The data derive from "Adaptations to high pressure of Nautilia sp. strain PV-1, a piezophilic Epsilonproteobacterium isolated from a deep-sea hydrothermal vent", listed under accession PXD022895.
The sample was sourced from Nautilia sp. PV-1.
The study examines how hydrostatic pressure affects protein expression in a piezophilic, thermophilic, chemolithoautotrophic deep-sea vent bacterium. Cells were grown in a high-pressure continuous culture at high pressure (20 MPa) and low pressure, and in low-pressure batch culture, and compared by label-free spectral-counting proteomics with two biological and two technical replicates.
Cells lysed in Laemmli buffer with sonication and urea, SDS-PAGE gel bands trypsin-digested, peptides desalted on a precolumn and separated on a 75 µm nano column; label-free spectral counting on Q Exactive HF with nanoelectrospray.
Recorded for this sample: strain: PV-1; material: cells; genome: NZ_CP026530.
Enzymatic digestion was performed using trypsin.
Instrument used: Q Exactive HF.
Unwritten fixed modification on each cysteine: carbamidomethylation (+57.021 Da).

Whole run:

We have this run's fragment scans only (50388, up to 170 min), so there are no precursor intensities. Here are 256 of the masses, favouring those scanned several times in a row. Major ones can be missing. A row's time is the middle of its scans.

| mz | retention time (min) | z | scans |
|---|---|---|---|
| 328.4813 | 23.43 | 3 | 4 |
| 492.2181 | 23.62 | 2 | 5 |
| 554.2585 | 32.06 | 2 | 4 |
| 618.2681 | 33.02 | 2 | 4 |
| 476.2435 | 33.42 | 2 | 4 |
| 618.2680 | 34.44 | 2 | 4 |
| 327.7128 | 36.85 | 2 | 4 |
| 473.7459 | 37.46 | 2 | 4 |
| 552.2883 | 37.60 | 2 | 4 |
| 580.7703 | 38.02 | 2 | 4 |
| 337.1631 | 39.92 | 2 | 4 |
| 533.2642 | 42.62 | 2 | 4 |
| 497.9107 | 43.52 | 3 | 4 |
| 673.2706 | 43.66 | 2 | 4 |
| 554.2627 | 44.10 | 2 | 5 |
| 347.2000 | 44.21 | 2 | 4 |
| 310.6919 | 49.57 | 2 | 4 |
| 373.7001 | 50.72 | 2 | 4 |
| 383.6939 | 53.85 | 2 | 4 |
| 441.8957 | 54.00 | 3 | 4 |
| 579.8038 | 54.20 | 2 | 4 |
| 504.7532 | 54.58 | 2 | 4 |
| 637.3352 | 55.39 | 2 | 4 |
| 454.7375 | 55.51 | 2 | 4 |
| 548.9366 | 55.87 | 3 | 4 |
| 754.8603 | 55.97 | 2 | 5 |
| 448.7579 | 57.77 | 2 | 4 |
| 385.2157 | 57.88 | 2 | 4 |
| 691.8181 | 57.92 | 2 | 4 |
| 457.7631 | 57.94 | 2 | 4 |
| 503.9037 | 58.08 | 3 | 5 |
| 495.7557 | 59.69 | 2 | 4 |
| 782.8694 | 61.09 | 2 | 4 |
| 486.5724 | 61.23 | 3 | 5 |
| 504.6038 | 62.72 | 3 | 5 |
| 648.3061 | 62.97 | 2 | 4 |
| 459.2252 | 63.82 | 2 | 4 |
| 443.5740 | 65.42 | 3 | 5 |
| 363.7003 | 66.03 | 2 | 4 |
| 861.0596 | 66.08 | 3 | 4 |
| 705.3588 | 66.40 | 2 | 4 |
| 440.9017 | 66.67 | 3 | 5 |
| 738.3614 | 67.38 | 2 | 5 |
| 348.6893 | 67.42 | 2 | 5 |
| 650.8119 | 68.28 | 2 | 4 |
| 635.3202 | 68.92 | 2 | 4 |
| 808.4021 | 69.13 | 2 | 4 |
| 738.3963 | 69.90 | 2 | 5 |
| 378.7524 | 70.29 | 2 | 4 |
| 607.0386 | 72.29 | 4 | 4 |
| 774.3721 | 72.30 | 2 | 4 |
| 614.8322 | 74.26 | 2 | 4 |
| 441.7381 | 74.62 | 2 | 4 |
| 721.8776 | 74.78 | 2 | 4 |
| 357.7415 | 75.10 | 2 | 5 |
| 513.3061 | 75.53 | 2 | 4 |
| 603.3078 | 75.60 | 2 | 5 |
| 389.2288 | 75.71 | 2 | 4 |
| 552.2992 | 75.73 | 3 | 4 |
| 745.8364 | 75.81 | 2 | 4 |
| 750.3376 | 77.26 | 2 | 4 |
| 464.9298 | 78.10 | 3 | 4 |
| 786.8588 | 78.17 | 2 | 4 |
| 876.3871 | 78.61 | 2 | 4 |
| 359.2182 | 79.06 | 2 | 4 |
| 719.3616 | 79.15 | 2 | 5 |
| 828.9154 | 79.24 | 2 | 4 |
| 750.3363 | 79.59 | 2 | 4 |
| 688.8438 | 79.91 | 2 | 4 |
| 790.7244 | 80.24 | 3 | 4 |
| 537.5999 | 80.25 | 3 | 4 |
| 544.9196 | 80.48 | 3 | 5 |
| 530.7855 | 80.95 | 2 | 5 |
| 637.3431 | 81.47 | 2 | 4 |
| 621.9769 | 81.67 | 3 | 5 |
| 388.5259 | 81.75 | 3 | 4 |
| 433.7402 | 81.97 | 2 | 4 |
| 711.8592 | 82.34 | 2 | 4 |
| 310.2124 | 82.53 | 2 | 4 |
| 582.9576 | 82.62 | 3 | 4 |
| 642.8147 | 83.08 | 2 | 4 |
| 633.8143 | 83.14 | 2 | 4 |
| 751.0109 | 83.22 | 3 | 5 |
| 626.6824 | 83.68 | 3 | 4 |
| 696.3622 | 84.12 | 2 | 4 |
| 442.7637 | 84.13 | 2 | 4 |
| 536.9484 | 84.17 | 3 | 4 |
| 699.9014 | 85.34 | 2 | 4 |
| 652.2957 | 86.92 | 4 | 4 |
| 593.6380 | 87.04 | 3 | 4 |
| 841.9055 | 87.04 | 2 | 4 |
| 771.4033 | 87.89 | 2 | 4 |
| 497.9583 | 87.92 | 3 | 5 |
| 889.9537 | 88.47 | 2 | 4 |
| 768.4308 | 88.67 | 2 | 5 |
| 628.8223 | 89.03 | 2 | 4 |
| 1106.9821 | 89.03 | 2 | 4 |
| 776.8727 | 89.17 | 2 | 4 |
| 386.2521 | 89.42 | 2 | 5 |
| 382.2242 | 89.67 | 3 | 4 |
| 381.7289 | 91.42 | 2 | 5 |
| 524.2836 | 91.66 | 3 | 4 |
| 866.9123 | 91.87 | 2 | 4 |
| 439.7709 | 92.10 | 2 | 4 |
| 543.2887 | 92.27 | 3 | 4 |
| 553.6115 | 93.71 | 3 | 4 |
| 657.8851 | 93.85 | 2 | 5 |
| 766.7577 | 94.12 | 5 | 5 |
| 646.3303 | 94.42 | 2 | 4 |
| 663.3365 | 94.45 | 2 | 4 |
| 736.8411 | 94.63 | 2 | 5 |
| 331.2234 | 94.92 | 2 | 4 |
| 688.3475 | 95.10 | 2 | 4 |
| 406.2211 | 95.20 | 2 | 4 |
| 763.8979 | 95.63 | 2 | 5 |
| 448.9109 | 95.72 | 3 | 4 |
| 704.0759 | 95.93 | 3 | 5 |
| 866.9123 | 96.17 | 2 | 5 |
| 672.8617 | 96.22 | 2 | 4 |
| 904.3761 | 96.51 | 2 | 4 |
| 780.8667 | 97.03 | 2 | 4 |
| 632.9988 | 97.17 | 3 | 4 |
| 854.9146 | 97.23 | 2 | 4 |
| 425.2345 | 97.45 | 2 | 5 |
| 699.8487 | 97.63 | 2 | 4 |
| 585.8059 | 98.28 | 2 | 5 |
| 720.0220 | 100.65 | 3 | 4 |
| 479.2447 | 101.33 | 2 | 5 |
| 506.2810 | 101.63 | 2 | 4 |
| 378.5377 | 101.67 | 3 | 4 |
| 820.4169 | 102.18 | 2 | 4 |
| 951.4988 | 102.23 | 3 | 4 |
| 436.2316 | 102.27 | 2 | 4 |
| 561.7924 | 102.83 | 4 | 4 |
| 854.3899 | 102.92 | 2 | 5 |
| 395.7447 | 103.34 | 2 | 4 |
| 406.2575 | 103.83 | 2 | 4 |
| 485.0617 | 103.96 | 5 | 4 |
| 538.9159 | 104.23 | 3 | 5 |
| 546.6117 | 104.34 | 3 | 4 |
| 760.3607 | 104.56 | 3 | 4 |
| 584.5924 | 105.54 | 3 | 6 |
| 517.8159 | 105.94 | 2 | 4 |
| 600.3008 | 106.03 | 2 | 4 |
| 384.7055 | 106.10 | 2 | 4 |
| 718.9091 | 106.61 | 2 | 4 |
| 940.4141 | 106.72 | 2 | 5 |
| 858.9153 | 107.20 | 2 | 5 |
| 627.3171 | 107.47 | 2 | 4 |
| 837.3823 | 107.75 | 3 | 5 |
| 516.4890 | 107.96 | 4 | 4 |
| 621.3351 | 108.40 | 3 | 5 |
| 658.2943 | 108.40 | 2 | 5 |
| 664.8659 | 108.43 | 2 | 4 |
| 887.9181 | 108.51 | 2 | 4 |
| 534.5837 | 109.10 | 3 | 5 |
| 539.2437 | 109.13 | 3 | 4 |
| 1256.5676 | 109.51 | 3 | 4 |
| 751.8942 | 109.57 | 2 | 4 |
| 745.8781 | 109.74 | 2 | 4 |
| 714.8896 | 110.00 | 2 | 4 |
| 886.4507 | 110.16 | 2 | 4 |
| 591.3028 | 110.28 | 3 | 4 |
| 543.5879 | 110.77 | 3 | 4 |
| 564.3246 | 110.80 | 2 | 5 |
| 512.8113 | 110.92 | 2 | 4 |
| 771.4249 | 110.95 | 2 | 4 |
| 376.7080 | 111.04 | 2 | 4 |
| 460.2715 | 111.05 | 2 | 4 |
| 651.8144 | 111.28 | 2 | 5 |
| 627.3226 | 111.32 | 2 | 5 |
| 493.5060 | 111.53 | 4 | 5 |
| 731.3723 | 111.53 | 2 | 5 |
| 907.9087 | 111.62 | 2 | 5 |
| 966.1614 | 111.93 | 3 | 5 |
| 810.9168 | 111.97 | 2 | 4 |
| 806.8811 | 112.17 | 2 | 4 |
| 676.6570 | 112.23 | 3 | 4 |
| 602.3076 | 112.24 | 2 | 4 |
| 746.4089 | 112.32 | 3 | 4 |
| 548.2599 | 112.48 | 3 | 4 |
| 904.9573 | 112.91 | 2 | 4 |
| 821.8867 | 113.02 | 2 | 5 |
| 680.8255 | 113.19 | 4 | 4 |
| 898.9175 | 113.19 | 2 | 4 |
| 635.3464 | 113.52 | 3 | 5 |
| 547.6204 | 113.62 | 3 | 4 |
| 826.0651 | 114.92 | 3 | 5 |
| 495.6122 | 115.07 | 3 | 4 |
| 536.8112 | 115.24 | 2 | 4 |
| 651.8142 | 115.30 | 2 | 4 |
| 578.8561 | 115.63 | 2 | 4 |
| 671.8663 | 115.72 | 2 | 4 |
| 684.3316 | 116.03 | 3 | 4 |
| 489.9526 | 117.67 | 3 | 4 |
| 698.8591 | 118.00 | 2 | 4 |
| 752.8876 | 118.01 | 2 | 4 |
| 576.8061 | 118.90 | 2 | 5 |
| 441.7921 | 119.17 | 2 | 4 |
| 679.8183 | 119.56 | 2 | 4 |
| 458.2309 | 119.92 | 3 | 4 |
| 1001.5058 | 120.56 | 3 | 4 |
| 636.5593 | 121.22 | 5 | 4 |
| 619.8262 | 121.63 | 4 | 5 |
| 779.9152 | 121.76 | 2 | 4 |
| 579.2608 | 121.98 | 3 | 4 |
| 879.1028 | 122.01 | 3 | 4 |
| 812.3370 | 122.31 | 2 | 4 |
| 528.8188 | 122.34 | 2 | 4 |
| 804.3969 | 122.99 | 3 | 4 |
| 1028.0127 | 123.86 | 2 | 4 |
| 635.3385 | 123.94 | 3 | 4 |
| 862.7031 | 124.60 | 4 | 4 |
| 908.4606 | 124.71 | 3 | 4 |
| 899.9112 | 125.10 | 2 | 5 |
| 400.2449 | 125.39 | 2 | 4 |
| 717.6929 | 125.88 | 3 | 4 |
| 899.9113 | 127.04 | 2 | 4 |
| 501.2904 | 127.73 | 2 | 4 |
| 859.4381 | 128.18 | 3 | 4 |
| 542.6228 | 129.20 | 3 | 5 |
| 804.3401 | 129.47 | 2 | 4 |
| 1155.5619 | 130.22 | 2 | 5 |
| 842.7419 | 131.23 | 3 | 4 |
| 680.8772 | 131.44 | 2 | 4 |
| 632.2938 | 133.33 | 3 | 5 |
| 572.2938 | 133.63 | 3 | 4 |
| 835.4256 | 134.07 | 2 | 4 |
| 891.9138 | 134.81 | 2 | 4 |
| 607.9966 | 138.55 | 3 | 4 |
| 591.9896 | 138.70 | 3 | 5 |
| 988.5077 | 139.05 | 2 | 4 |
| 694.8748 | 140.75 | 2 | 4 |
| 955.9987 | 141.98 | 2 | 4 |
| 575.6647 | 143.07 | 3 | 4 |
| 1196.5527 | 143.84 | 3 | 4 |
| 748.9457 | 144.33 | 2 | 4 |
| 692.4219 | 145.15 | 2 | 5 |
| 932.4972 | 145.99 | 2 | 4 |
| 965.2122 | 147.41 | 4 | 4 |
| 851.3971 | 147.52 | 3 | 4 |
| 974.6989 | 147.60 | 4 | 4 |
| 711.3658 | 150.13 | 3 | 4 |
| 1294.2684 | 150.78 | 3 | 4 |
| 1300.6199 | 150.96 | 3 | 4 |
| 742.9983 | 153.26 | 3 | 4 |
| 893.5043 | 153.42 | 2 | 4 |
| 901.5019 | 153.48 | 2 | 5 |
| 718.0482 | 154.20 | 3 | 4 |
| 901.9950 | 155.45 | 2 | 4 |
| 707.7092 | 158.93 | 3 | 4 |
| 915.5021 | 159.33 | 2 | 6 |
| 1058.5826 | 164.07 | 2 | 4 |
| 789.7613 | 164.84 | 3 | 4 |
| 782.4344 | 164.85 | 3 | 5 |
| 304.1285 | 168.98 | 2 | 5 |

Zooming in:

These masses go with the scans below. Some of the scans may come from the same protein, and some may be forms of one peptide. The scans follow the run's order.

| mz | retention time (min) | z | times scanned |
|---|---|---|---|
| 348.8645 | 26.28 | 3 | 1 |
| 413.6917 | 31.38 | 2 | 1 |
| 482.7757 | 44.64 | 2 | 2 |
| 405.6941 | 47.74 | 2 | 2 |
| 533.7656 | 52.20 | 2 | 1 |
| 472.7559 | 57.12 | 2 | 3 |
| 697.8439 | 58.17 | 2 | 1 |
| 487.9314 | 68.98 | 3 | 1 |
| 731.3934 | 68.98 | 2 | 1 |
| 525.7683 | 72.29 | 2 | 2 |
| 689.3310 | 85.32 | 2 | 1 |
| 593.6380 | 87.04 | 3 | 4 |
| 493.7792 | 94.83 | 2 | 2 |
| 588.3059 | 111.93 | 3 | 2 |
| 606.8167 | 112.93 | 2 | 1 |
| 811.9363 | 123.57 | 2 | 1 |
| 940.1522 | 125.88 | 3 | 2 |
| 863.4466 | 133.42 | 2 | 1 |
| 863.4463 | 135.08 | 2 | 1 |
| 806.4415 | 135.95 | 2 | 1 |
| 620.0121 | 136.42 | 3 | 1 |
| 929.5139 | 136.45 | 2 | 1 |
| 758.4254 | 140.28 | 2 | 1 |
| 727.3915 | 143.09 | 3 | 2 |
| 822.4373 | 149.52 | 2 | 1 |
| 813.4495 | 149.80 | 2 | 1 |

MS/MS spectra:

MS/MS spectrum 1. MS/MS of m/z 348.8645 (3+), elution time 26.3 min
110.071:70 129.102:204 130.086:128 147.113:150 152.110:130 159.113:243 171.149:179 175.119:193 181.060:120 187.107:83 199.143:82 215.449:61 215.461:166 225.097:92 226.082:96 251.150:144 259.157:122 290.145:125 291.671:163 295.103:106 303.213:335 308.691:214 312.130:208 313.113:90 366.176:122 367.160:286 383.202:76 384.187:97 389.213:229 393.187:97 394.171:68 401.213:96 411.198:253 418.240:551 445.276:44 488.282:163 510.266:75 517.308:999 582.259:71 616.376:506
Peak identities: 147.113 (y1), 303.213 (y2), 152.110 (y2 2+), 418.240 (y3), 517.308 (y4), 259.157 (y4 2+), 616.376 (y5), 308.691 (y5 2+), 129.102 (y1-H2O), 130.086 (y1-NH3), 401.213 (y3-NH3), 225.097 (b2-H2O), 226.082 (b2-NH3), 312.130 (b3-H2O), 313.113 (b3-NH3), 411.198 (b4-H2O), 510.266 (b5-H2O), 159.113 (internal-SV-CO), 171.149 (internal-VV-CO), 187.107 (internal-SV), 199.143 (internal-VV)
Candidate peptides:
  QNSVVVDRK (prob. 0.99)
Source protein: 30S ribosomal protein S1 (NAMH_0911, B9L9K6, Nautilia profundicola)

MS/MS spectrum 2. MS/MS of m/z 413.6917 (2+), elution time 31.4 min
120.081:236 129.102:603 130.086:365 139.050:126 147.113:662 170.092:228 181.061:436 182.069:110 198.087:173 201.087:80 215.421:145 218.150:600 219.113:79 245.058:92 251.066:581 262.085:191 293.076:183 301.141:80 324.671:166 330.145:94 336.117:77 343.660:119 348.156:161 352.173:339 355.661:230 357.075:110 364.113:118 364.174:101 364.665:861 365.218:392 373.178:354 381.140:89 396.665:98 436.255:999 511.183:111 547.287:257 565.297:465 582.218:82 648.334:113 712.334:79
Peak identities: 147.113 (y1), 218.150 (y2), 365.218 (y3), 436.255 (y4), 565.297 (y5), 712.334 (y6), 262.085 (b2), 129.102 (y1-H2O), 130.086 (y1-NH3), 547.287 (y5-H2O), 648.334 (y6-CH4SO), 348.156 (y6-NH3 2+), 198.087 (b2-CH4SO), 245.058 (b2-NH3), 201.087 (internal-EA), 219.113 (internal-AF), 120.081 (imm(F))
Candidate peptides:
  NM(+15.99)EAFAK (prob. 0.99)
Source protein: 3-dehydroquinate dehydratase (aroQ, B9L5V9, Nautilia profundicola)

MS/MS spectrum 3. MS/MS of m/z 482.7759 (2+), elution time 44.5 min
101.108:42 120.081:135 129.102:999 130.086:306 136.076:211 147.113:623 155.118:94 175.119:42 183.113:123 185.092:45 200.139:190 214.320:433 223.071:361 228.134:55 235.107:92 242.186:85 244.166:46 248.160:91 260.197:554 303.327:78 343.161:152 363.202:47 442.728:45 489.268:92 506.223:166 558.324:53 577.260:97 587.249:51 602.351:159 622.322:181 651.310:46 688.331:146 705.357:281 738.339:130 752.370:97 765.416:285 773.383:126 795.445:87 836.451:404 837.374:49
Peak identities: 147.113 (y1), 260.197 (y2), 489.268 (y4), 602.351 (y5), 765.416 (y6), 836.451 (y7), 200.139 (b2), 363.202 (b3), 705.357 (b6), 129.102 (y1-H2O), 130.086 (y1-NH3), 242.186 (y2-H2O), 183.113 (b2-NH3), 688.331 (b6-NH3), 101.108 (a1), 228.134 (internal-LN), 235.107 (internal-AY), 343.161 (internal-LND), 506.223 (internal-YLND), 136.076 (imm(Y))
Candidate peptides:
  KAYLNDIK (prob. 0.99)
Source protein: 30S ribosomal protein S1 (NAMH_0911, B9L9K6, Nautilia profundicola)

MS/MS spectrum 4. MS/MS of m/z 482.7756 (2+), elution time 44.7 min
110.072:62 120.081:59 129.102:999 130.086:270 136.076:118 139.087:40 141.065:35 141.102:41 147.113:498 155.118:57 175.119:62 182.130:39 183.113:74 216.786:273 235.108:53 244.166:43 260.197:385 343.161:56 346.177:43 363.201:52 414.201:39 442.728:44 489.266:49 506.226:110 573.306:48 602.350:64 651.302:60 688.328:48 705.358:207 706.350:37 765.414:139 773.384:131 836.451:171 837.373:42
Same precursor as scan 3 and at about the same time. Recurring here: that scan's b3, b6, y1, y2, y4, y5, y6 and y7.
Peak identities: 147.113 (y1), 260.197 (y2), 489.266 (y4), 602.350 (y5), 765.414 (y6), 836.451 (y7), 363.201 (b3), 705.358 (b6), 129.102 (y1-H2O), 130.086 (y1-NH3), 182.130 (b2-H2O), 183.113 (b2-NH3), 346.177 (b3-NH3), 573.306 (b5-NH3), 688.328 (b6-NH3), 235.108 (internal-AY), 343.161 (internal-LND), 506.226 (internal-YLND), 136.076 (imm(Y))
Candidate peptides:
  KAYLNDIK (prob. 0.99)
Source protein: 30S ribosomal protein S1 (NAMH_0911, B9L9K6, Nautilia profundicola)

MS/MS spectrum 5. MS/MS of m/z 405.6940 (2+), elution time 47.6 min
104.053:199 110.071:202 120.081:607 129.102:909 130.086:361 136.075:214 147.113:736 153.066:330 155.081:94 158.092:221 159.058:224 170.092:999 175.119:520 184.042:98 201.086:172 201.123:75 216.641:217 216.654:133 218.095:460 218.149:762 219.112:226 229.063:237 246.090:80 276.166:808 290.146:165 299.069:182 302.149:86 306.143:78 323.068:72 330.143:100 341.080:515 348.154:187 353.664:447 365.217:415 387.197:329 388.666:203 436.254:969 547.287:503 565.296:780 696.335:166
Relative to scan 2, the neutral mass is about 16.00 Da lighter. The peaks in common include scan 2's y1, y2, y3, y4 and y5. Shifted by that mass: scan 2's b2 to 246.090, y6 to 696.335.
Peak identities: 147.113 (y1), 218.149 (y2), 365.217 (y3), 436.254 (y4), 565.296 (y5), 696.335 (y6), 246.090 (b2), 129.102 (y1-H2O), 130.086 (y1-NH3), 201.123 (y2-NH3), 547.287 (y5-H2O), 229.063 (b2-NH3), 218.095 (a2), 201.086 (internal-EA), 219.112 (internal-AF), 330.143 (internal-EAF-H2O), 348.154 (internal-EAF), 104.053 (imm(M)), 120.081 (imm(F))
Candidate peptides:
  NMEAFAK (prob. 0.99)
Source protein: 3-dehydroquinate dehydratase (aroQ, B9L5V9, Nautilia profundicola)

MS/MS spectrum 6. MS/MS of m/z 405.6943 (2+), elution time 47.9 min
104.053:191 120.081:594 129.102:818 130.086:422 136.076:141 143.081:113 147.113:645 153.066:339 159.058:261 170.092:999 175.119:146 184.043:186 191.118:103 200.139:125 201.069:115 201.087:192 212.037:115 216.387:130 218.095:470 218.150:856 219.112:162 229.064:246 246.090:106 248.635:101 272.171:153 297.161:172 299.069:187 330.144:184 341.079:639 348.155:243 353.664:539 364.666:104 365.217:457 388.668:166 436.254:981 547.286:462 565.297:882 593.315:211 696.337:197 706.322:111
Same precursor as scan 5 and at about the same time. Shared peaks include that scan's b2, y1, y2, y3, y4, y5 and y6.
Peak identities: 147.113 (y1), 218.150 (y2), 365.217 (y3), 436.254 (y4), 565.297 (y5), 696.337 (y6), 246.090 (b2), 129.102 (y1-H2O), 130.086 (y1-NH3), 200.139 (y2-H2O), 547.286 (y5-H2O), 229.064 (b2-NH3), 218.095 (a2), 191.118 (internal-AF-CO), 201.087 (internal-EA), 219.112 (internal-AF), 330.144 (internal-EAF-H2O), 348.155 (internal-EAF), 104.053 (imm(M)), 120.081 (imm(F))
Candidate peptides:
  NMEAFAK (prob. 0.99)
Source protein: 3-dehydroquinate dehydratase (aroQ, B9L5V9, Nautilia profundicola)

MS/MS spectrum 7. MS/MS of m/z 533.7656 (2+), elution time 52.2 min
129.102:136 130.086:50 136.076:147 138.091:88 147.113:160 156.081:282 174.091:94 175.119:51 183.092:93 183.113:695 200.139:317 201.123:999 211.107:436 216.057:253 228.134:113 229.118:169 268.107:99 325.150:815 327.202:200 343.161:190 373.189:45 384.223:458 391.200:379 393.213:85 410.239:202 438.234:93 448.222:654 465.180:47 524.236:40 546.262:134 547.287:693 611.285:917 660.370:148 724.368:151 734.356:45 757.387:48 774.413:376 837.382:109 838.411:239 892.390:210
Peak identities: 147.113 (y1), 391.200 (y3), 448.222 (y4), 611.285 (y5), 724.368 (y6), 838.411 (y7), 229.118 (b2), 343.161 (b3), 129.102 (y1-H2O), 130.086 (y1-NH3), 327.202 (y3-CH4SO), 373.189 (y3-H2O), 384.223 (y4-CH4SO), 547.287 (y5-CH4SO), 660.370 (y6-CH4SO), 774.413 (y7-CH4SO), 211.107 (b2-H2O), 325.150 (b3-H2O), 438.234 (b4-H2O), 201.123 (a2), 200.139 (internal-NL-CO), 228.134 (internal-NL), 465.180 (internal-YGPM(+15.99)), 136.076 (imm(Y))
Candidate peptides:
  EVNLYGPM(+15.99)K (prob. 0.99)
Source protein: 3-dehydroquinate dehydratase (aroQ, B9L5V9, Nautilia profundicola)

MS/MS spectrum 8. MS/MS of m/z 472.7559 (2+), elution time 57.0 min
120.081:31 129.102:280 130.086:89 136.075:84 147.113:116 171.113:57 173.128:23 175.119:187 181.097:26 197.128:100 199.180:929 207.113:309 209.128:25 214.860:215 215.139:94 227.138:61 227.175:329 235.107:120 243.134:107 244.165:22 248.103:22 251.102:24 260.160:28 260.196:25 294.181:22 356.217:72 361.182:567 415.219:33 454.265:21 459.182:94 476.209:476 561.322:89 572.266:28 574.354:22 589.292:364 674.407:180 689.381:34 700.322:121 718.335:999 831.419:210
Peak identities: 175.119 (y1), 361.182 (y3), 476.209 (y4), 589.292 (y5), 718.335 (y6), 831.419 (y7), 227.175 (b2), 356.217 (b3), 459.182 (y4-NH3), 572.266 (y5-NH3), 700.322 (y6-H2O), 199.180 (a2), 215.139 (internal-IE-CO), 243.134 (internal-IE)
Candidate peptides:
  IIEIN(+0.98)GER (prob. 0.99)
Source protein: 30S ribosomal protein S1 (NAMH_0911, B9L9K6, Nautilia profundicola)

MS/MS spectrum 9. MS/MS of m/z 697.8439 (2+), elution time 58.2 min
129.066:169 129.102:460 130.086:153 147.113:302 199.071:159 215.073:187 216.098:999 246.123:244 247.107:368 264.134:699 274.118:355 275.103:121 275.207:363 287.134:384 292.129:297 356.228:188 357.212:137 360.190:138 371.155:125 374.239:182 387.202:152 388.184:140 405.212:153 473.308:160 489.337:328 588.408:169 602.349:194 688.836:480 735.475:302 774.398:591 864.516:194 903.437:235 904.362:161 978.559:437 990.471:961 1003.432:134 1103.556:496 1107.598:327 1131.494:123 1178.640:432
Peak identities: 147.113 (y1), 374.239 (y3), 473.308 (y4), 602.349 (y5), 774.398 (y7), 903.437 (y8), 990.471 (y9), 1103.556 (y10), 292.129 (b2), 405.212 (b3), 129.102 (y1-H2O), 130.086 (y1-NH3), 356.228 (y3-H2O), 357.212 (y3-NH3), 274.118 (b2-H2O), 275.103 (b2-NH3), 387.202 (b3-H2O), 388.184 (b3-NH3), 904.362 (b8-H2O), 1003.432 (b9-H2O), 1131.494 (b10-H2O), 264.134 (a2), 688.836 (precursor-H2O 2+)
Candidate peptides:
  QYISEGDEVQVK (prob. 0.99)
Source protein: 30S ribosomal protein S1 (NAMH_0911, B9L9K6, Nautilia profundicola)
Likely also present: TNAENEFVTIKK (2+), giving 216.098 (b2), 275.207 (y2), 287.134 (b3), 489.337 (y4), 588.408 (y5), 735.475 (y6), 864.516 (y7), 978.559 (y8), 1107.598 (y9), 1178.640 (y10)

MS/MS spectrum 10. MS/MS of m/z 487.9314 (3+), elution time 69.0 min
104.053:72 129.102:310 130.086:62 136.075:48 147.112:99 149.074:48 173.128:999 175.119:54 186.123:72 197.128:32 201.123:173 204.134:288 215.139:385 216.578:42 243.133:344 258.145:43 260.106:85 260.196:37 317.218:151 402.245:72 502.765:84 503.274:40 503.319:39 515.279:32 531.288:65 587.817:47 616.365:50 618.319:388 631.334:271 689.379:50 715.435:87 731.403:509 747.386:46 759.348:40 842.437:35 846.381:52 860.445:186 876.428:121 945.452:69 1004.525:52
Peak identities: 147.112 (y1), 204.134 (y2), 317.218 (y3), 503.319 (y5), 747.386 (y7), 876.428 (y8), 1004.525 (y9), 502.765 (y9 2+), 587.817 (y11 2+), 631.334 (y12 2+), 201.123 (b2), 129.102 (y1-H2O), 130.086 (y1-NH3), 186.123 (y2-H2O), 173.128 (a2), 258.145 (internal-KE)
Candidate peptides:
  SLSGLKEDESVIGK (prob. 0.99)
Source protein: 30S ribosomal protein S1 (NAMH_0911, B9L9K6, Nautilia profundicola)
Likely also present: IEISELNR (2+), giving 175.119 (y1), 243.133 (b2), 402.245 (y3), 531.288 (y4), 618.319 (y5), 731.403 (y6), 860.445 (y7)

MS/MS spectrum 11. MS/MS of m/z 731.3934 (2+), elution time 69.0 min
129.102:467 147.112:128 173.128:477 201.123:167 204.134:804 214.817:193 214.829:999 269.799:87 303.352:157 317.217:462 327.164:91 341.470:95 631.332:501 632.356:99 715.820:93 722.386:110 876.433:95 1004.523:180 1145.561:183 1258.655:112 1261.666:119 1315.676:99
The same neutral mass as scan 10, at another charge and at about the same time. Recurring here: that scan's b2, y1, y2, y3, y8, y9 and y12 2+.
Peak identities: 147.112 (y1), 204.134 (y2), 317.217 (y3), 632.356 (y6), 876.433 (y8), 1004.523 (y9), 1261.666 (y12), 631.332 (y12 2+), 201.123 (b2), 1145.561 (b11), 1258.655 (b12), 1315.676 (b13), 129.102 (y1-H2O), 327.164 (b4-H2O), 173.128 (a2), 722.386 (precursor-H2O 2+)
Candidate peptides:
  SLSGLKEDESVIGK (prob. 0.99)
Source protein: 30S ribosomal protein S1 (NAMH_0911, B9L9K6, Nautilia profundicola)

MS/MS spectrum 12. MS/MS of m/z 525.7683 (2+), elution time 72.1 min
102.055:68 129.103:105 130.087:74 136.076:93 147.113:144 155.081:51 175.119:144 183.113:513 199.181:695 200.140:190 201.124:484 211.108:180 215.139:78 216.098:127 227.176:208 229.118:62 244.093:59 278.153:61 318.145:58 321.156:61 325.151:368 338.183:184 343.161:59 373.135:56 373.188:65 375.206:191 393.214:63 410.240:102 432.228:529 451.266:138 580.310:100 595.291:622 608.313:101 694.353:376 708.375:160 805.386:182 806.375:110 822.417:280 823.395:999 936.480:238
Against scan 7, the neutral mass is about 15.99 Da lighter. Shared peaks include scan 7's b2, b3 and y1. Shifted by that mass: scan 7's y3 to 375.206, y4 to 432.228, y5 to 595.291, y6 to 708.375, y7 to 822.417.
Peak identities: 147.113 (y1), 278.153 (y2), 375.206 (y3), 432.228 (y4), 595.291 (y5), 708.375 (y6), 822.417 (y7), 229.118 (b2), 343.161 (b3), 129.103 (y1-H2O), 130.087 (y1-NH3), 805.386 (y7-NH3), 211.108 (b2-H2O), 325.151 (b3-H2O), 102.055 (a1), 201.124 (a2), 155.081 (internal-GP), 318.145 (internal-YGP), 136.076 (imm(Y))
Candidate peptides:
  EVNLYGPMK (prob. 0.99)
Source protein: 3-dehydroquinate dehydratase (aroQ, B9L5V9, Nautilia profundicola)
Likely also present: LLENEIYR (2+), giving 175.119 (y1), 227.176 (b2), 338.183 (y2), 451.266 (y3), 580.310 (y4), 694.353 (y5), 823.395 (y6), 936.480 (y7)

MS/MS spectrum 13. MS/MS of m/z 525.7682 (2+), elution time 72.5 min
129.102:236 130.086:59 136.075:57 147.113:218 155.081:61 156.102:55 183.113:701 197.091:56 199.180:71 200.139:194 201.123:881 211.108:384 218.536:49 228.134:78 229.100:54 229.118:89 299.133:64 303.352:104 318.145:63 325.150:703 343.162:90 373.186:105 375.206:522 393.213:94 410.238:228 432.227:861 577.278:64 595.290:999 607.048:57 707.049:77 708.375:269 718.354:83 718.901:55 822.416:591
The same precursor as scan 12 and at about the same time. The peaks in common include scan 12's b2, b3, y1, y3, y4, y5, y6 and y7.
Peak identities: 147.113 (y1), 375.206 (y3), 432.227 (y4), 595.290 (y5), 708.375 (y6), 822.416 (y7), 229.118 (b2), 343.162 (b3), 129.102 (y1-H2O), 130.086 (y1-NH3), 211.108 (b2-H2O), 325.150 (b3-H2O), 201.123 (a2), 155.081 (internal-GP), 200.139 (internal-NL-CO), 228.134 (internal-NL), 229.100 (internal-PM), 318.145 (internal-YGP), 136.075 (imm(Y))
Candidate peptides:
  EVNLYGPMK (prob. 0.99)
Source protein: 3-dehydroquinate dehydratase (aroQ, B9L5V9, Nautilia profundicola)

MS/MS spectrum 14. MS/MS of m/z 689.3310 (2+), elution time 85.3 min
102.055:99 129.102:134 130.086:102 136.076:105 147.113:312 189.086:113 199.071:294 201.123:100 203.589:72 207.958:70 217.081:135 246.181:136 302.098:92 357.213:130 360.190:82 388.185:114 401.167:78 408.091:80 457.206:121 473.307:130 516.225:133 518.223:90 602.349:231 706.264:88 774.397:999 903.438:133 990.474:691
Compared with scan 9, the neutral mass is about 17.03 Da lighter. Recurring here: that scan's y1, y4, y5, y7, y8 and y9. Moved by the same mass: that scan's b3 to 388.185.
Peak identities: 147.113 (y1), 246.181 (y2), 473.307 (y4), 602.349 (y5), 774.397 (y7), 903.438 (y8), 990.474 (y9), 388.185 (b3), 129.102 (y1-H2O), 130.086 (y1-NH3), 357.213 (y3-NH3), 457.206 (b4-H2O), 360.190 (a3), 189.086 (internal-SE-CO), 199.071 (internal-SE-H2O), 201.123 (internal-IS), 217.081 (internal-SE), 302.098 (internal-EGD), 401.167 (internal-GDEV), 102.055 (imm(E)), 136.076 (imm(Y))
Candidate peptides:
  (-17.03)-QYISEGDEVQVK (prob. 0.99)
Source protein: 30S ribosomal protein S1 (NAMH_0911, B9L9K6, Nautilia profundicola)

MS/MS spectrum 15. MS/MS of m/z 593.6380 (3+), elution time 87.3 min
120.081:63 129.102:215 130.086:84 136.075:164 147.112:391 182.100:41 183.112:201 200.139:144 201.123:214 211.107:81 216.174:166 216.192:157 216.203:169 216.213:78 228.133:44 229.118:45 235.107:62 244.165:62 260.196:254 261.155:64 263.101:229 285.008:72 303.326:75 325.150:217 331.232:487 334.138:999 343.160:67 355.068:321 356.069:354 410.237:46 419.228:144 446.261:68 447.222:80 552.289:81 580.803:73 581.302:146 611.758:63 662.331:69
Compared with scan 7, the neutral mass is about 712.38 Da heavier. Recurring here: scan 7's b2, b3 and y1.
Peak identities: 147.112 (y1), 261.155 (y2), 552.289 (y9 2+), 580.803 (y10 2+), 662.331 (y11 2+), 229.118 (b2), 343.160 (b3), 581.302 (b10 2+), 129.102 (y1-H2O), 130.086 (y1-NH3), 211.107 (b2-H2O), 325.150 (b3-H2O), 201.123 (a2), 136.075 (imm(Y))
Candidate peptides:
  EVNLYGPM(+15.99)KLEDINK (prob. 0.99)
Source protein: 3-dehydroquinate dehydratase (aroQ, B9L5V9, Nautilia profundicola)

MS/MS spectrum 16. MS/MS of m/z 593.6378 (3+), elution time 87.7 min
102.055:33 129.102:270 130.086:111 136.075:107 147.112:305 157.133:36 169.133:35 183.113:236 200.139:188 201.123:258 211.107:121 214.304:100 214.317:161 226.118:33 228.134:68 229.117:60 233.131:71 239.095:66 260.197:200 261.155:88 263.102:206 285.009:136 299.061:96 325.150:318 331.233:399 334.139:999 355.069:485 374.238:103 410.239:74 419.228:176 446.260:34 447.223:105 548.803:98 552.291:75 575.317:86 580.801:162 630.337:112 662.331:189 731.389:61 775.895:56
The same precursor as scan 15 and at about the same time. Shared peaks include that scan's b2, y1, y2, y9 2+, y10 2+ and y11 2+.
Peak identities: 147.112 (y1), 261.155 (y2), 374.238 (y3), 731.389 (y6), 552.291 (y9 2+), 580.801 (y10 2+), 662.331 (y11 2+), 775.895 (y13 2+), 229.117 (b2), 129.102 (y1-H2O), 130.086 (y1-NH3), 548.803 (y10-CH4SO 2+), 630.337 (y11-CH4SO 2+), 211.107 (b2-H2O), 325.150 (b3-H2O), 102.055 (a1), 201.123 (a2), 136.075 (imm(Y))
Candidate peptides:
  EVNLYGPM(+15.99)KLEDINK (prob. 0.99)
Source protein: 3-dehydroquinate dehydratase (aroQ, B9L5V9, Nautilia profundicola)

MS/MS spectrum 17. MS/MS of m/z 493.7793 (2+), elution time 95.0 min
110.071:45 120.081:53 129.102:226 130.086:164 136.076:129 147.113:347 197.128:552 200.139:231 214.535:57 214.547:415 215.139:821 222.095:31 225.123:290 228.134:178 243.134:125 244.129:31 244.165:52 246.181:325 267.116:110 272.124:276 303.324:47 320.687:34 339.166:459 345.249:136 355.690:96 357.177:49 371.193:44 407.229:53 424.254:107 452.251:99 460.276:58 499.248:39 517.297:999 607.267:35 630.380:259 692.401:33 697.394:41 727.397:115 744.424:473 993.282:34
Peak identities: 147.113 (y1), 246.181 (y2), 345.249 (y3), 460.276 (y4), 517.297 (y5), 630.380 (y6), 744.424 (y7), 243.134 (b2), 357.177 (b3), 129.102 (y1-H2O), 130.086 (y1-NH3), 727.397 (y7-NH3), 225.123 (b2-H2O), 339.166 (b3-H2O), 452.251 (b4-H2O), 215.139 (a2), 200.139 (internal-LN-CO), 228.134 (internal-LN), 272.124 (internal-GDV), 371.193 (internal-GDVV)
Candidate peptides:
  ELNIGDVVK (prob. 0.99)
Source protein: 30S ribosomal protein S1 (NAMH_0911, B9L9K6, Nautilia profundicola)

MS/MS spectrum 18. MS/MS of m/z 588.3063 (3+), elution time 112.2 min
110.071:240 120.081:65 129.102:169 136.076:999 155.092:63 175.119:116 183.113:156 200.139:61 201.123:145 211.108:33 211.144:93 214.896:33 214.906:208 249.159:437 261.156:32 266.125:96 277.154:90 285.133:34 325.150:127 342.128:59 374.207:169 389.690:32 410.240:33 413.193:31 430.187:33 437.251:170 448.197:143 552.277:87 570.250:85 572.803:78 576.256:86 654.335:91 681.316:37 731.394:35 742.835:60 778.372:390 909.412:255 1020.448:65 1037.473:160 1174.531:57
Relative to scan 16, the neutral mass is about 15.99 Da lighter. Recurring here: that scan's y2 and y6. Shifted by that mass, divided by the ion's charge: that scan's y10 2+ to 572.803, y11 2+ to 654.335.
Peak identities: 261.156 (y2), 731.394 (y6), 572.803 (y10 2+), 654.335 (y11 2+), 129.102 (y1-H2O), 211.108 (b2-H2O), 325.150 (b3-H2O), 201.123 (a2), 136.076 (imm(Y))
Candidate peptides:
  EVNLYGPMKLEDINK (prob. 0.90)
Source protein: 3-dehydroquinate dehydratase (aroQ, B9L5V9, Nautilia profundicola)

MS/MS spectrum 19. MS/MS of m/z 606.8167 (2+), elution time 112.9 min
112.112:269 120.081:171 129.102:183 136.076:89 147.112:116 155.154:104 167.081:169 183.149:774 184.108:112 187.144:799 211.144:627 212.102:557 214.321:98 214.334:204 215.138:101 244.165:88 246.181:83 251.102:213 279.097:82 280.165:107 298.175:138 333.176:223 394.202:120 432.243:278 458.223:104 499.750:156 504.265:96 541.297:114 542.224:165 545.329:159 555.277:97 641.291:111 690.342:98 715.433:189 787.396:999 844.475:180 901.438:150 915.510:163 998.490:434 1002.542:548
Peak identities: 147.112 (y1), 246.181 (y2), 504.265 (y4), 690.342 (y5), 787.396 (y6), 394.202 (y6 2+), 901.438 (y7), 998.490 (y8), 499.750 (y8 2+), 215.138 (b2), 129.102 (y1-H2O), 187.144 (a2), 542.224 (internal-PWEE), 641.291 (internal-PWEEV)
Candidate peptides:
  TLPNPWEEVK (prob. 0.99)
Source protein: 30S ribosomal protein S1 (NAMH_0911, B9L9K6, Nautilia profundicola)

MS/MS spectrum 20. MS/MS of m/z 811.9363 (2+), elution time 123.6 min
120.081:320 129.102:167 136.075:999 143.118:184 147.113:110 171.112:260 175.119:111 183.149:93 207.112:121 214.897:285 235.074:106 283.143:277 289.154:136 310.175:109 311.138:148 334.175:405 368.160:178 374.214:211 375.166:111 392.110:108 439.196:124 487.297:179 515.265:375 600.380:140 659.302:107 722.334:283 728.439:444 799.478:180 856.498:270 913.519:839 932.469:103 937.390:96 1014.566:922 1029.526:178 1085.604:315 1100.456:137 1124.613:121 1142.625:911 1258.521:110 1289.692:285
Peak identities: 175.119 (y1), 374.214 (y3), 487.297 (y4), 600.380 (y5), 728.439 (y7), 799.478 (y8), 856.498 (y9), 913.519 (y10), 1014.566 (y11), 1085.604 (y12), 1142.625 (y13), 1289.692 (y14), 171.112 (b2), 334.175 (b3), 1124.613 (y13-H2O), 143.118 (a2), 283.143 (internal-YF-CO), 311.138 (internal-YF), 368.160 (internal-YFG), 439.196 (internal-YFGA), 120.081 (imm(F)), 136.075 (imm(Y))
Candidate peptides:
  AVYFGATGGAGALLAQR (prob. 0.99)
Source protein: C-terminal fumarate hydratase, class I (NAMH_1232, B9L5I7, Nautilia profundicola)

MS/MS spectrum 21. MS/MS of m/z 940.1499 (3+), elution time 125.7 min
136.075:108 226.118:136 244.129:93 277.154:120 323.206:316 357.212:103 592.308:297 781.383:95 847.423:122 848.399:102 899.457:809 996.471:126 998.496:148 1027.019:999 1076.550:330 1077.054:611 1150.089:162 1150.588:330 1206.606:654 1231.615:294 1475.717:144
Peak identities: 781.383 (y7), 996.471 (y10), 1206.606 (y12), 1475.717 (y15), 899.457 (y18 2+), 998.496 (y20 2+), 1027.019 (y21 2+), 1076.550 (y22 2+), 1150.089 (y23 2+), 1231.615 (y24 2+), 244.129 (b3), 357.212 (b4), 226.118 (b3-H2O), 277.154 (internal-IY), 323.206 (internal-PPK), 592.308 (internal-PPKPGD), 136.075 (imm(Y)), 1077.054 (y22 2+ M+1), 1150.588 (y23 2+ M+1)
Candidate peptides:
  GSVIYFVGPTPPKPGDPIGSAGPTTSYR (prob. 0.90)
Source protein: C-terminal fumarate hydratase, class I (NAMH_1232, B9L5I7, Nautilia profundicola)

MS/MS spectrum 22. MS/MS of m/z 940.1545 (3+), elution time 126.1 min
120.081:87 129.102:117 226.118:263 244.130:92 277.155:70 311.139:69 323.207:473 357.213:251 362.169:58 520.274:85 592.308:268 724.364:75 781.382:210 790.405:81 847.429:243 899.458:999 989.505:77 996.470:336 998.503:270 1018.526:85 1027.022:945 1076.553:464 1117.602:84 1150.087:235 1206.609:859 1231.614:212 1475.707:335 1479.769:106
Same precursor as scan 21 and at about the same time. Shared peaks include that scan's y12, y15, y18 2+, y20 2+, y21 2+, y22 2+, y23 2+ and y24 2+.
Peak identities: 724.364 (y6), 781.382 (y7), 996.470 (y10), 1206.609 (y12), 1475.707 (y15), 899.458 (y18 2+), 998.503 (y20 2+), 1027.022 (y21 2+), 1076.553 (y22 2+), 1150.087 (y23 2+), 1231.614 (y24 2+), 244.130 (b3), 357.213 (b4), 520.274 (b5), 989.505 (y20-H2O 2+), 226.118 (b3-H2O), 277.155 (internal-IY), 311.139 (internal-YF), 323.207 (internal-PPK), 592.308 (internal-PPKPGD), 120.081 (imm(F))
Candidate peptides:
  GSVIYFVGPTPPKPGDPIGSAGPTTSYR (prob. 0.90)
Source protein: C-terminal fumarate hydratase, class I (NAMH_1232, B9L5I7, Nautilia profundicola)

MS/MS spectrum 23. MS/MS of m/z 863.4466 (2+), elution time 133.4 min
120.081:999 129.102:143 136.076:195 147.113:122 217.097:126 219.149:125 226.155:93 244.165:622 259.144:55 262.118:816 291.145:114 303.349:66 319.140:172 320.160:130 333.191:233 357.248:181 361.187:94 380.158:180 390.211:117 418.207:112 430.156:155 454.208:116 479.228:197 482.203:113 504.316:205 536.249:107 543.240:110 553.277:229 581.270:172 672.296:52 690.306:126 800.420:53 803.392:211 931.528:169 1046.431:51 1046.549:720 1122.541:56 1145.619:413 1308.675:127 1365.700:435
Peak identities: 147.113 (y1), 244.165 (y2), 357.248 (y3), 504.316 (y4), 931.528 (y8), 1046.549 (y9), 1145.619 (y10), 1308.675 (y11), 1365.700 (y12), 262.118 (b3), 361.187 (b4), 418.207 (b5), 581.270 (b6), 129.102 (y1-H2O), 226.155 (y2-H2O), 333.191 (a4), 390.211 (a5), 553.277 (a6), 320.160 (internal-VGY), 430.156 (internal-DGQE), 120.081 (imm(F)), 136.076 (imm(Y))
Candidate peptides:
  GGFVGYVDGQEIFLPK (prob. 0.99)
Source protein: 30S ribosomal protein S1 (NAMH_0911, B9L9K6, Nautilia profundicola)

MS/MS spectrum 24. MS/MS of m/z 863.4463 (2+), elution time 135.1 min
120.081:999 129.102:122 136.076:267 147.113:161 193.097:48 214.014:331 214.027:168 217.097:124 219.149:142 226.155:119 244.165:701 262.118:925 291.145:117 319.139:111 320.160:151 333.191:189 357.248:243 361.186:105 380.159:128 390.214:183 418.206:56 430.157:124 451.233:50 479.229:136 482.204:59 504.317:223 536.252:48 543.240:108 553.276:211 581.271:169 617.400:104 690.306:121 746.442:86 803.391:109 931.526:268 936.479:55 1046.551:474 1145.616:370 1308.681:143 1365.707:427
The same precursor as scan 23, but 2 min later. The peaks in common include scan 23's y2, y3, y4, y8, y9, y10, y11 and y12.
Peak identities: 147.113 (y1), 244.165 (y2), 357.248 (y3), 504.317 (y4), 617.400 (y5), 746.442 (y6), 931.526 (y8), 1046.551 (y9), 1145.616 (y10), 1308.681 (y11), 1365.707 (y12), 262.118 (b3), 361.186 (b4), 418.206 (b5), 581.271 (b6), 129.102 (y1-H2O), 226.155 (y2-H2O), 333.191 (a4), 390.214 (a5), 553.276 (a6), 320.160 (internal-VGY), 430.157 (internal-DGQE), 120.081 (imm(F)), 136.076 (imm(Y))
Candidate peptides:
  GGFVGYVDGQEIFLPK (prob. 0.99)
Source protein: 30S ribosomal protein S1 (NAMH_0911, B9L9K6, Nautilia profundicola)

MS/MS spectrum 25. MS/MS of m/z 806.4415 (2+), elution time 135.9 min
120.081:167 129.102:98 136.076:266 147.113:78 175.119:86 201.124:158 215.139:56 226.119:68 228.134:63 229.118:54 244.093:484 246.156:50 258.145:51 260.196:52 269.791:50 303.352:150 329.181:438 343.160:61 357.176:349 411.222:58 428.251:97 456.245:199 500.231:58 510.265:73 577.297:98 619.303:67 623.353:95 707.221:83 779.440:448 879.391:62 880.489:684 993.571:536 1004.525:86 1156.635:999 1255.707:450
Peak identities: 175.119 (y1), 246.156 (y2), 510.265 (y4), 623.353 (y5), 779.440 (y7), 880.489 (y8), 993.571 (y9), 1156.635 (y10), 1255.707 (y11), 244.093 (b3), 357.176 (b4), 456.245 (b5), 619.303 (b6), 329.181 (a4), 428.251 (a5), 201.124 (internal-DI-CO), 215.139 (internal-LT), 229.118 (internal-DI), 258.145 (internal-TGV), 136.076 (imm(Y))
Candidate peptides:
  AGDIVYLTGVIYTAR (prob. 0.99)
Source protein: C-terminal fumarate hydratase, class I (NAMH_1232, B9L5I7, Nautilia profundicola)

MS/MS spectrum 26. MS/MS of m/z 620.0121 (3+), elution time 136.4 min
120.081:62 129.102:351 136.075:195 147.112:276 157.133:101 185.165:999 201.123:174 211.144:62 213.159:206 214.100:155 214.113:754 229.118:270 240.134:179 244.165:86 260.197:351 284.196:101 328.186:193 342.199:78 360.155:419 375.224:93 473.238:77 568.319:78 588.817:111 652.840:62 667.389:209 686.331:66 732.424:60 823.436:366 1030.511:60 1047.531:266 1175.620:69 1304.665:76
Peak identities: 147.112 (y1), 260.197 (y2), 375.224 (y3), 732.424 (y6), 1047.531 (y9), 1175.620 (y10), 1304.665 (y11), 652.840 (y11 2+), 823.436 (y14 2+), 213.159 (b2), 328.186 (b3), 129.102 (y1-H2O), 1030.511 (y9-NH3), 185.165 (a2), 201.123 (internal-DL-CO), 211.144 (internal-LP), 229.118 (internal-DL), 342.199 (internal-DLI), 360.155 (internal-PFD), 473.238 (internal-LPFD), 120.081 (imm(F))
Candidate peptides:
  LVDLIEKGEELPFDLK (prob. 0.99)
Source protein: C-terminal fumarate hydratase, class I (NAMH_1232, B9L5I7, Nautilia profundicola)

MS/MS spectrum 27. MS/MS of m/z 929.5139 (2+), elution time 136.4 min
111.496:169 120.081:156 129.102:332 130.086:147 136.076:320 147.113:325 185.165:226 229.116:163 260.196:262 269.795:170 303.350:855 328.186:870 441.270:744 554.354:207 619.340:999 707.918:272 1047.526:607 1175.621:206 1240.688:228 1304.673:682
Same neutral mass as scan 26, at another charge and at about the same time. Recurring here: that scan's b3, y1, y2, y9, y10 and y11.
Peak identities: 147.113 (y1), 260.196 (y2), 619.340 (y5), 1047.526 (y9), 1175.621 (y10), 1304.673 (y11), 328.186 (b3), 441.270 (b4), 554.354 (b5), 129.102 (y1-H2O), 130.086 (y1-NH3), 185.165 (a2), 229.116 (internal-DL), 120.081 (imm(F))
Candidate peptides:
  LVDLIEKGEELPFDLK (prob. 0.99)
Source protein: C-terminal fumarate hydratase, class I (NAMH_1232, B9L5I7, Nautilia profundicola)

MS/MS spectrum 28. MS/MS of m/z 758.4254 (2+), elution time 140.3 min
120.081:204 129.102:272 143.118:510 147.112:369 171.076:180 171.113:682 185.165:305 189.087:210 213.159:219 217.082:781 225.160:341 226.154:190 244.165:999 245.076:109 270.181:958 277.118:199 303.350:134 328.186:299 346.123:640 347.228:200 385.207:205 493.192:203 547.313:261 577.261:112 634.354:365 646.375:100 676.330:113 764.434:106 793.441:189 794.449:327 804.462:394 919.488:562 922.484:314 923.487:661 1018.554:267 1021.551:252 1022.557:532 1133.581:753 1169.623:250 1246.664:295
Peak identities: 147.112 (y1), 244.165 (y2), 634.354 (y6), 804.462 (y8), 919.488 (y9), 1018.554 (y10), 1133.581 (y11), 1246.664 (y12), 171.113 (b2), 270.181 (b3), 129.102 (y1-H2O), 226.154 (y2-H2O), 143.118 (a2), 185.165 (internal-IV-CO), 213.159 (internal-IV), 328.186 (internal-VID), 385.207 (internal-VDGI), 120.081 (imm(F))
Candidate peptides:
  GIVIDVDGISGFVPK (prob. 0.99)
Source protein: 30S ribosomal protein S1 (NAMH_0911, B9L9K6, Nautilia profundicola)

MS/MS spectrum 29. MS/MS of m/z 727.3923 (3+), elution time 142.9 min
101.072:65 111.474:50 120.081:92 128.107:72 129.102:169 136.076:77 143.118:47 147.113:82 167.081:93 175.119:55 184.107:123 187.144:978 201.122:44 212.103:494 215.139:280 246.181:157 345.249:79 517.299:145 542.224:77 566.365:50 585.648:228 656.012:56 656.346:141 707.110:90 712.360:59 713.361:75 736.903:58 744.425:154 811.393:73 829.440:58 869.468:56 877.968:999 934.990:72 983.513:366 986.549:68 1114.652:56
Compared with scan 19, this peptide measures about 967.54 Da heavier. Recurring here: that scan's b2, y1 and y2. Moved by the same mass, divided by the ion's charge: scan 19's y6 2+ to 877.968 (y15 2+ here), y8 2+ to 983.513 (y17 2+ here).
Peak identities: 147.113 (y1), 246.181 (y2), 345.249 (y3), 517.299 (y5), 744.425 (y7), 986.549 (y9), 1114.652 (y10), 829.440 (y14 2+), 877.968 (y15 2+), 934.990 (y16 2+), 983.513 (y17 2+), 656.012 (y17 3+), 215.139 (b2), 129.102 (y1-H2O), 187.144 (a2), 184.107 (internal-PN-CO), 212.103 (internal-PN), 542.224 (internal-PWEE)
Candidate peptides:
  TLPNPWEEVKELNIGDVVK (prob. 0.99)
Source protein: 30S ribosomal protein S1 (NAMH_0911, B9L9K6, Nautilia profundicola)

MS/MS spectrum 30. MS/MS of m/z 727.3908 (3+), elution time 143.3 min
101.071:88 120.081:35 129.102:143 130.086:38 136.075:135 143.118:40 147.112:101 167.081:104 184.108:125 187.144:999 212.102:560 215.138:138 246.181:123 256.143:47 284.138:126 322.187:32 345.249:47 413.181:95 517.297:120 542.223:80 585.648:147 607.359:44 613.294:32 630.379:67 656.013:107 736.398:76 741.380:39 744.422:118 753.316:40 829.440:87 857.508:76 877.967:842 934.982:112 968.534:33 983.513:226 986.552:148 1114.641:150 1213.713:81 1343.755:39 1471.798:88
The same precursor as scan 29 and at about the same time. Recurring here: scan 29's y7, y9, y10, y14 2+, y15 2+, y16 2+, y17 2+ and y17 3+.
Peak identities: 147.112 (y1), 246.181 (y2), 345.249 (y3), 517.297 (y5), 630.379 (y6), 744.422 (y7), 857.508 (y8), 986.552 (y9), 1114.641 (y10), 1213.713 (y11), 607.359 (y11 2+), 1471.798 (y13), 736.398 (y13 2+), 829.440 (y14 2+), 877.967 (y15 2+), 934.982 (y16 2+), 983.513 (y17 2+), 656.013 (y17 3+), 215.138 (b2), 129.102 (y1-H2O), 130.086 (y1-NH3), 968.534 (y9-H2O), 187.144 (a2), 184.108 (internal-PN-CO), 212.102 (internal-PN), 256.143 (internal-PW-CO), 284.138 (internal-PW), 413.181 (internal-PWE), 542.223 (internal-PWEE), 753.316 (internal-PNPWEE)
Candidate peptides:
  TLPNPWEEVKELNIGDVVK (prob. 0.99)
Source protein: 30S ribosomal protein S1 (NAMH_0911, B9L9K6, Nautilia profundicola)

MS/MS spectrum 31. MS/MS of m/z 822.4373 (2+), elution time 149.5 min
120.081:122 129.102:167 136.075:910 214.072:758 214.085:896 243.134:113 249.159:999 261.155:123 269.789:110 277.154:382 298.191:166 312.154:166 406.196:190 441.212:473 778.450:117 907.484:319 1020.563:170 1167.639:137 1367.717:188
Peak identities: 261.155 (y2), 778.450 (y6), 907.484 (y7), 1020.563 (y8), 1167.639 (y9), 1367.717 (y11), 277.154 (b2), 406.196 (b3), 129.102 (y1-H2O), 249.159 (a2), 243.134 (internal-LE), 120.081 (imm(F)), 136.075 (imm(Y))
Candidate peptides:
  YLEAFLEYLQINK (prob. 0.99)
Source protein: Phage integrase (NAMH_0620, B9L8S8, Nautilia profundicola)

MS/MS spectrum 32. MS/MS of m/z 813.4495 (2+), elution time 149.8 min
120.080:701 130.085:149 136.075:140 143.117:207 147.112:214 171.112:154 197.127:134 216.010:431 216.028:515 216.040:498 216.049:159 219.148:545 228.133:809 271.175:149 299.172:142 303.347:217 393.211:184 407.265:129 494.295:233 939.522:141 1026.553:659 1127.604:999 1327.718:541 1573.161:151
Peak identities: 147.112 (y1), 407.265 (y3), 494.295 (y4), 939.522 (y8), 1026.553 (y9), 1127.604 (y10), 1327.718 (y12), 171.112 (b2), 228.133 (b3), 299.172 (b4), 130.085 (y1-NH3), 143.117 (a2), 271.175 (a4), 120.080 (imm(F))
Candidate peptides:
  GLGASLTSFNALSFLK (prob. 0.99)
Source protein: Response regulator receiver domain protein (NAMH_0444, B9L8A4, Nautilia profundicola)

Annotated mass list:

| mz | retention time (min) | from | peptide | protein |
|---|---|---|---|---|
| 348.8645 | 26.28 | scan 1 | QNSVVVDRK | 30S ribosomal protein S1 (B9L9K6) |
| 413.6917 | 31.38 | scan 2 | NM(+15.99)EAFAK | aroQ |
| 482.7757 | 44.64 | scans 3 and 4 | KAYLNDIK | 30S ribosomal protein S1 (B9L9K6) |
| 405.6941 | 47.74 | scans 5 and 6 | NMEAFAK | aroQ |
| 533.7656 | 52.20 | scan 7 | EVNLYGPM(+15.99)K | aroQ |
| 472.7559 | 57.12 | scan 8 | IIEIN(+0.98)GER | 30S ribosomal protein S1 (B9L9K6) |
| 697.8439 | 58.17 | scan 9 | QYISEGDEVQVK | 30S ribosomal protein S1 (B9L9K6) |
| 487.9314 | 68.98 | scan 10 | SLSGLKEDESVIGK | 30S ribosomal protein S1 (B9L9K6) |
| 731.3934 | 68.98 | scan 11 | SLSGLKEDESVIGK | 30S ribosomal protein S1 (B9L9K6) |
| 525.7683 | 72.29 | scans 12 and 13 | EVNLYGPMK | aroQ |
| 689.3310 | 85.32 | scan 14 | (-17.03)-QYISEGDEVQVK | 30S ribosomal protein S1 (B9L9K6) |
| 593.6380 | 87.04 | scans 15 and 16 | EVNLYGPM(+15.99)KLEDINK | aroQ |
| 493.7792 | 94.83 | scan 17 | ELNIGDVVK | 30S ribosomal protein S1 (B9L9K6) |
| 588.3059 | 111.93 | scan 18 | EVNLYGPMKLEDINK | aroQ |
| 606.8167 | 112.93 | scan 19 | TLPNPWEEVK | 30S ribosomal protein S1 (B9L9K6) |
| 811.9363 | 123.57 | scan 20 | AVYFGATGGAGALLAQR | C-terminal fumarate hydratase, class I (B9L5I7) |
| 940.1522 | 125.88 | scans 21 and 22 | GSVIYFVGPTPPKPGDPIGSAGPTTSYR | C-terminal fumarate hydratase, class I (B9L5I7) |
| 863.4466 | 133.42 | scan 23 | GGFVGYVDGQEIFLPK | 30S ribosomal protein S1 (B9L9K6) |
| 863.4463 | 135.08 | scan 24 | GGFVGYVDGQEIFLPK | 30S ribosomal protein S1 (B9L9K6) |
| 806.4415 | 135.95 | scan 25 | AGDIVYLTGVIYTAR | C-terminal fumarate hydratase, class I (B9L5I7) |
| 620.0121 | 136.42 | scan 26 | LVDLIEKGEELPFDLK | C-terminal fumarate hydratase, class I (B9L5I7) |
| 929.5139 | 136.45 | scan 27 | LVDLIEKGEELPFDLK | C-terminal fumarate hydratase, class I (B9L5I7) |
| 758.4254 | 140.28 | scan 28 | GIVIDVDGISGFVPK | 30S ribosomal protein S1 (B9L9K6) |
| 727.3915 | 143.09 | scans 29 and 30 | TLPNPWEEVKELNIGDVVK | 30S ribosomal protein S1 (B9L9K6) |
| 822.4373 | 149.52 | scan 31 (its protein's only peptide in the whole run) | YLEAFLEYLQINK | Phage integrase (B9L8S8) (rests on one peptide) |
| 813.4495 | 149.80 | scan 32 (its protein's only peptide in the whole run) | GLGASLTSFNALSFLK | Response regulator receiver domain protein (B9L8A4) (rests on one peptide) |

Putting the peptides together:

- Scans 1, 3, 4, 8, 9, 10, 11, 14, 17, 19, 23, 24, 28, 29 and 30: 10 peptides of 30S ribosomal protein S1 (NAMH_0911, B9L9K6, Nautilia profundicola). These scans cover residues 20-49, 60-75, 97-111, 123-134, 148-166 and 374-381 of its 386 residues.
- Scans 2, 5, 6, 7, 12, 13, 15, 16 and 18: 3 peptides of 3-dehydroquinate dehydratase (aroQ, B9L5V9, Nautilia profundicola). These scans cover residues 18-39 of its 163 residues.
- Scans 20, 21, 22, 25, 26 and 27: 4 peptides of C-terminal fumarate hydratase, class I (NAMH_1232, B9L5I7, Nautilia profundicola). These scans cover residues 20-34, 41-84 and 119-135 of its 184 residues.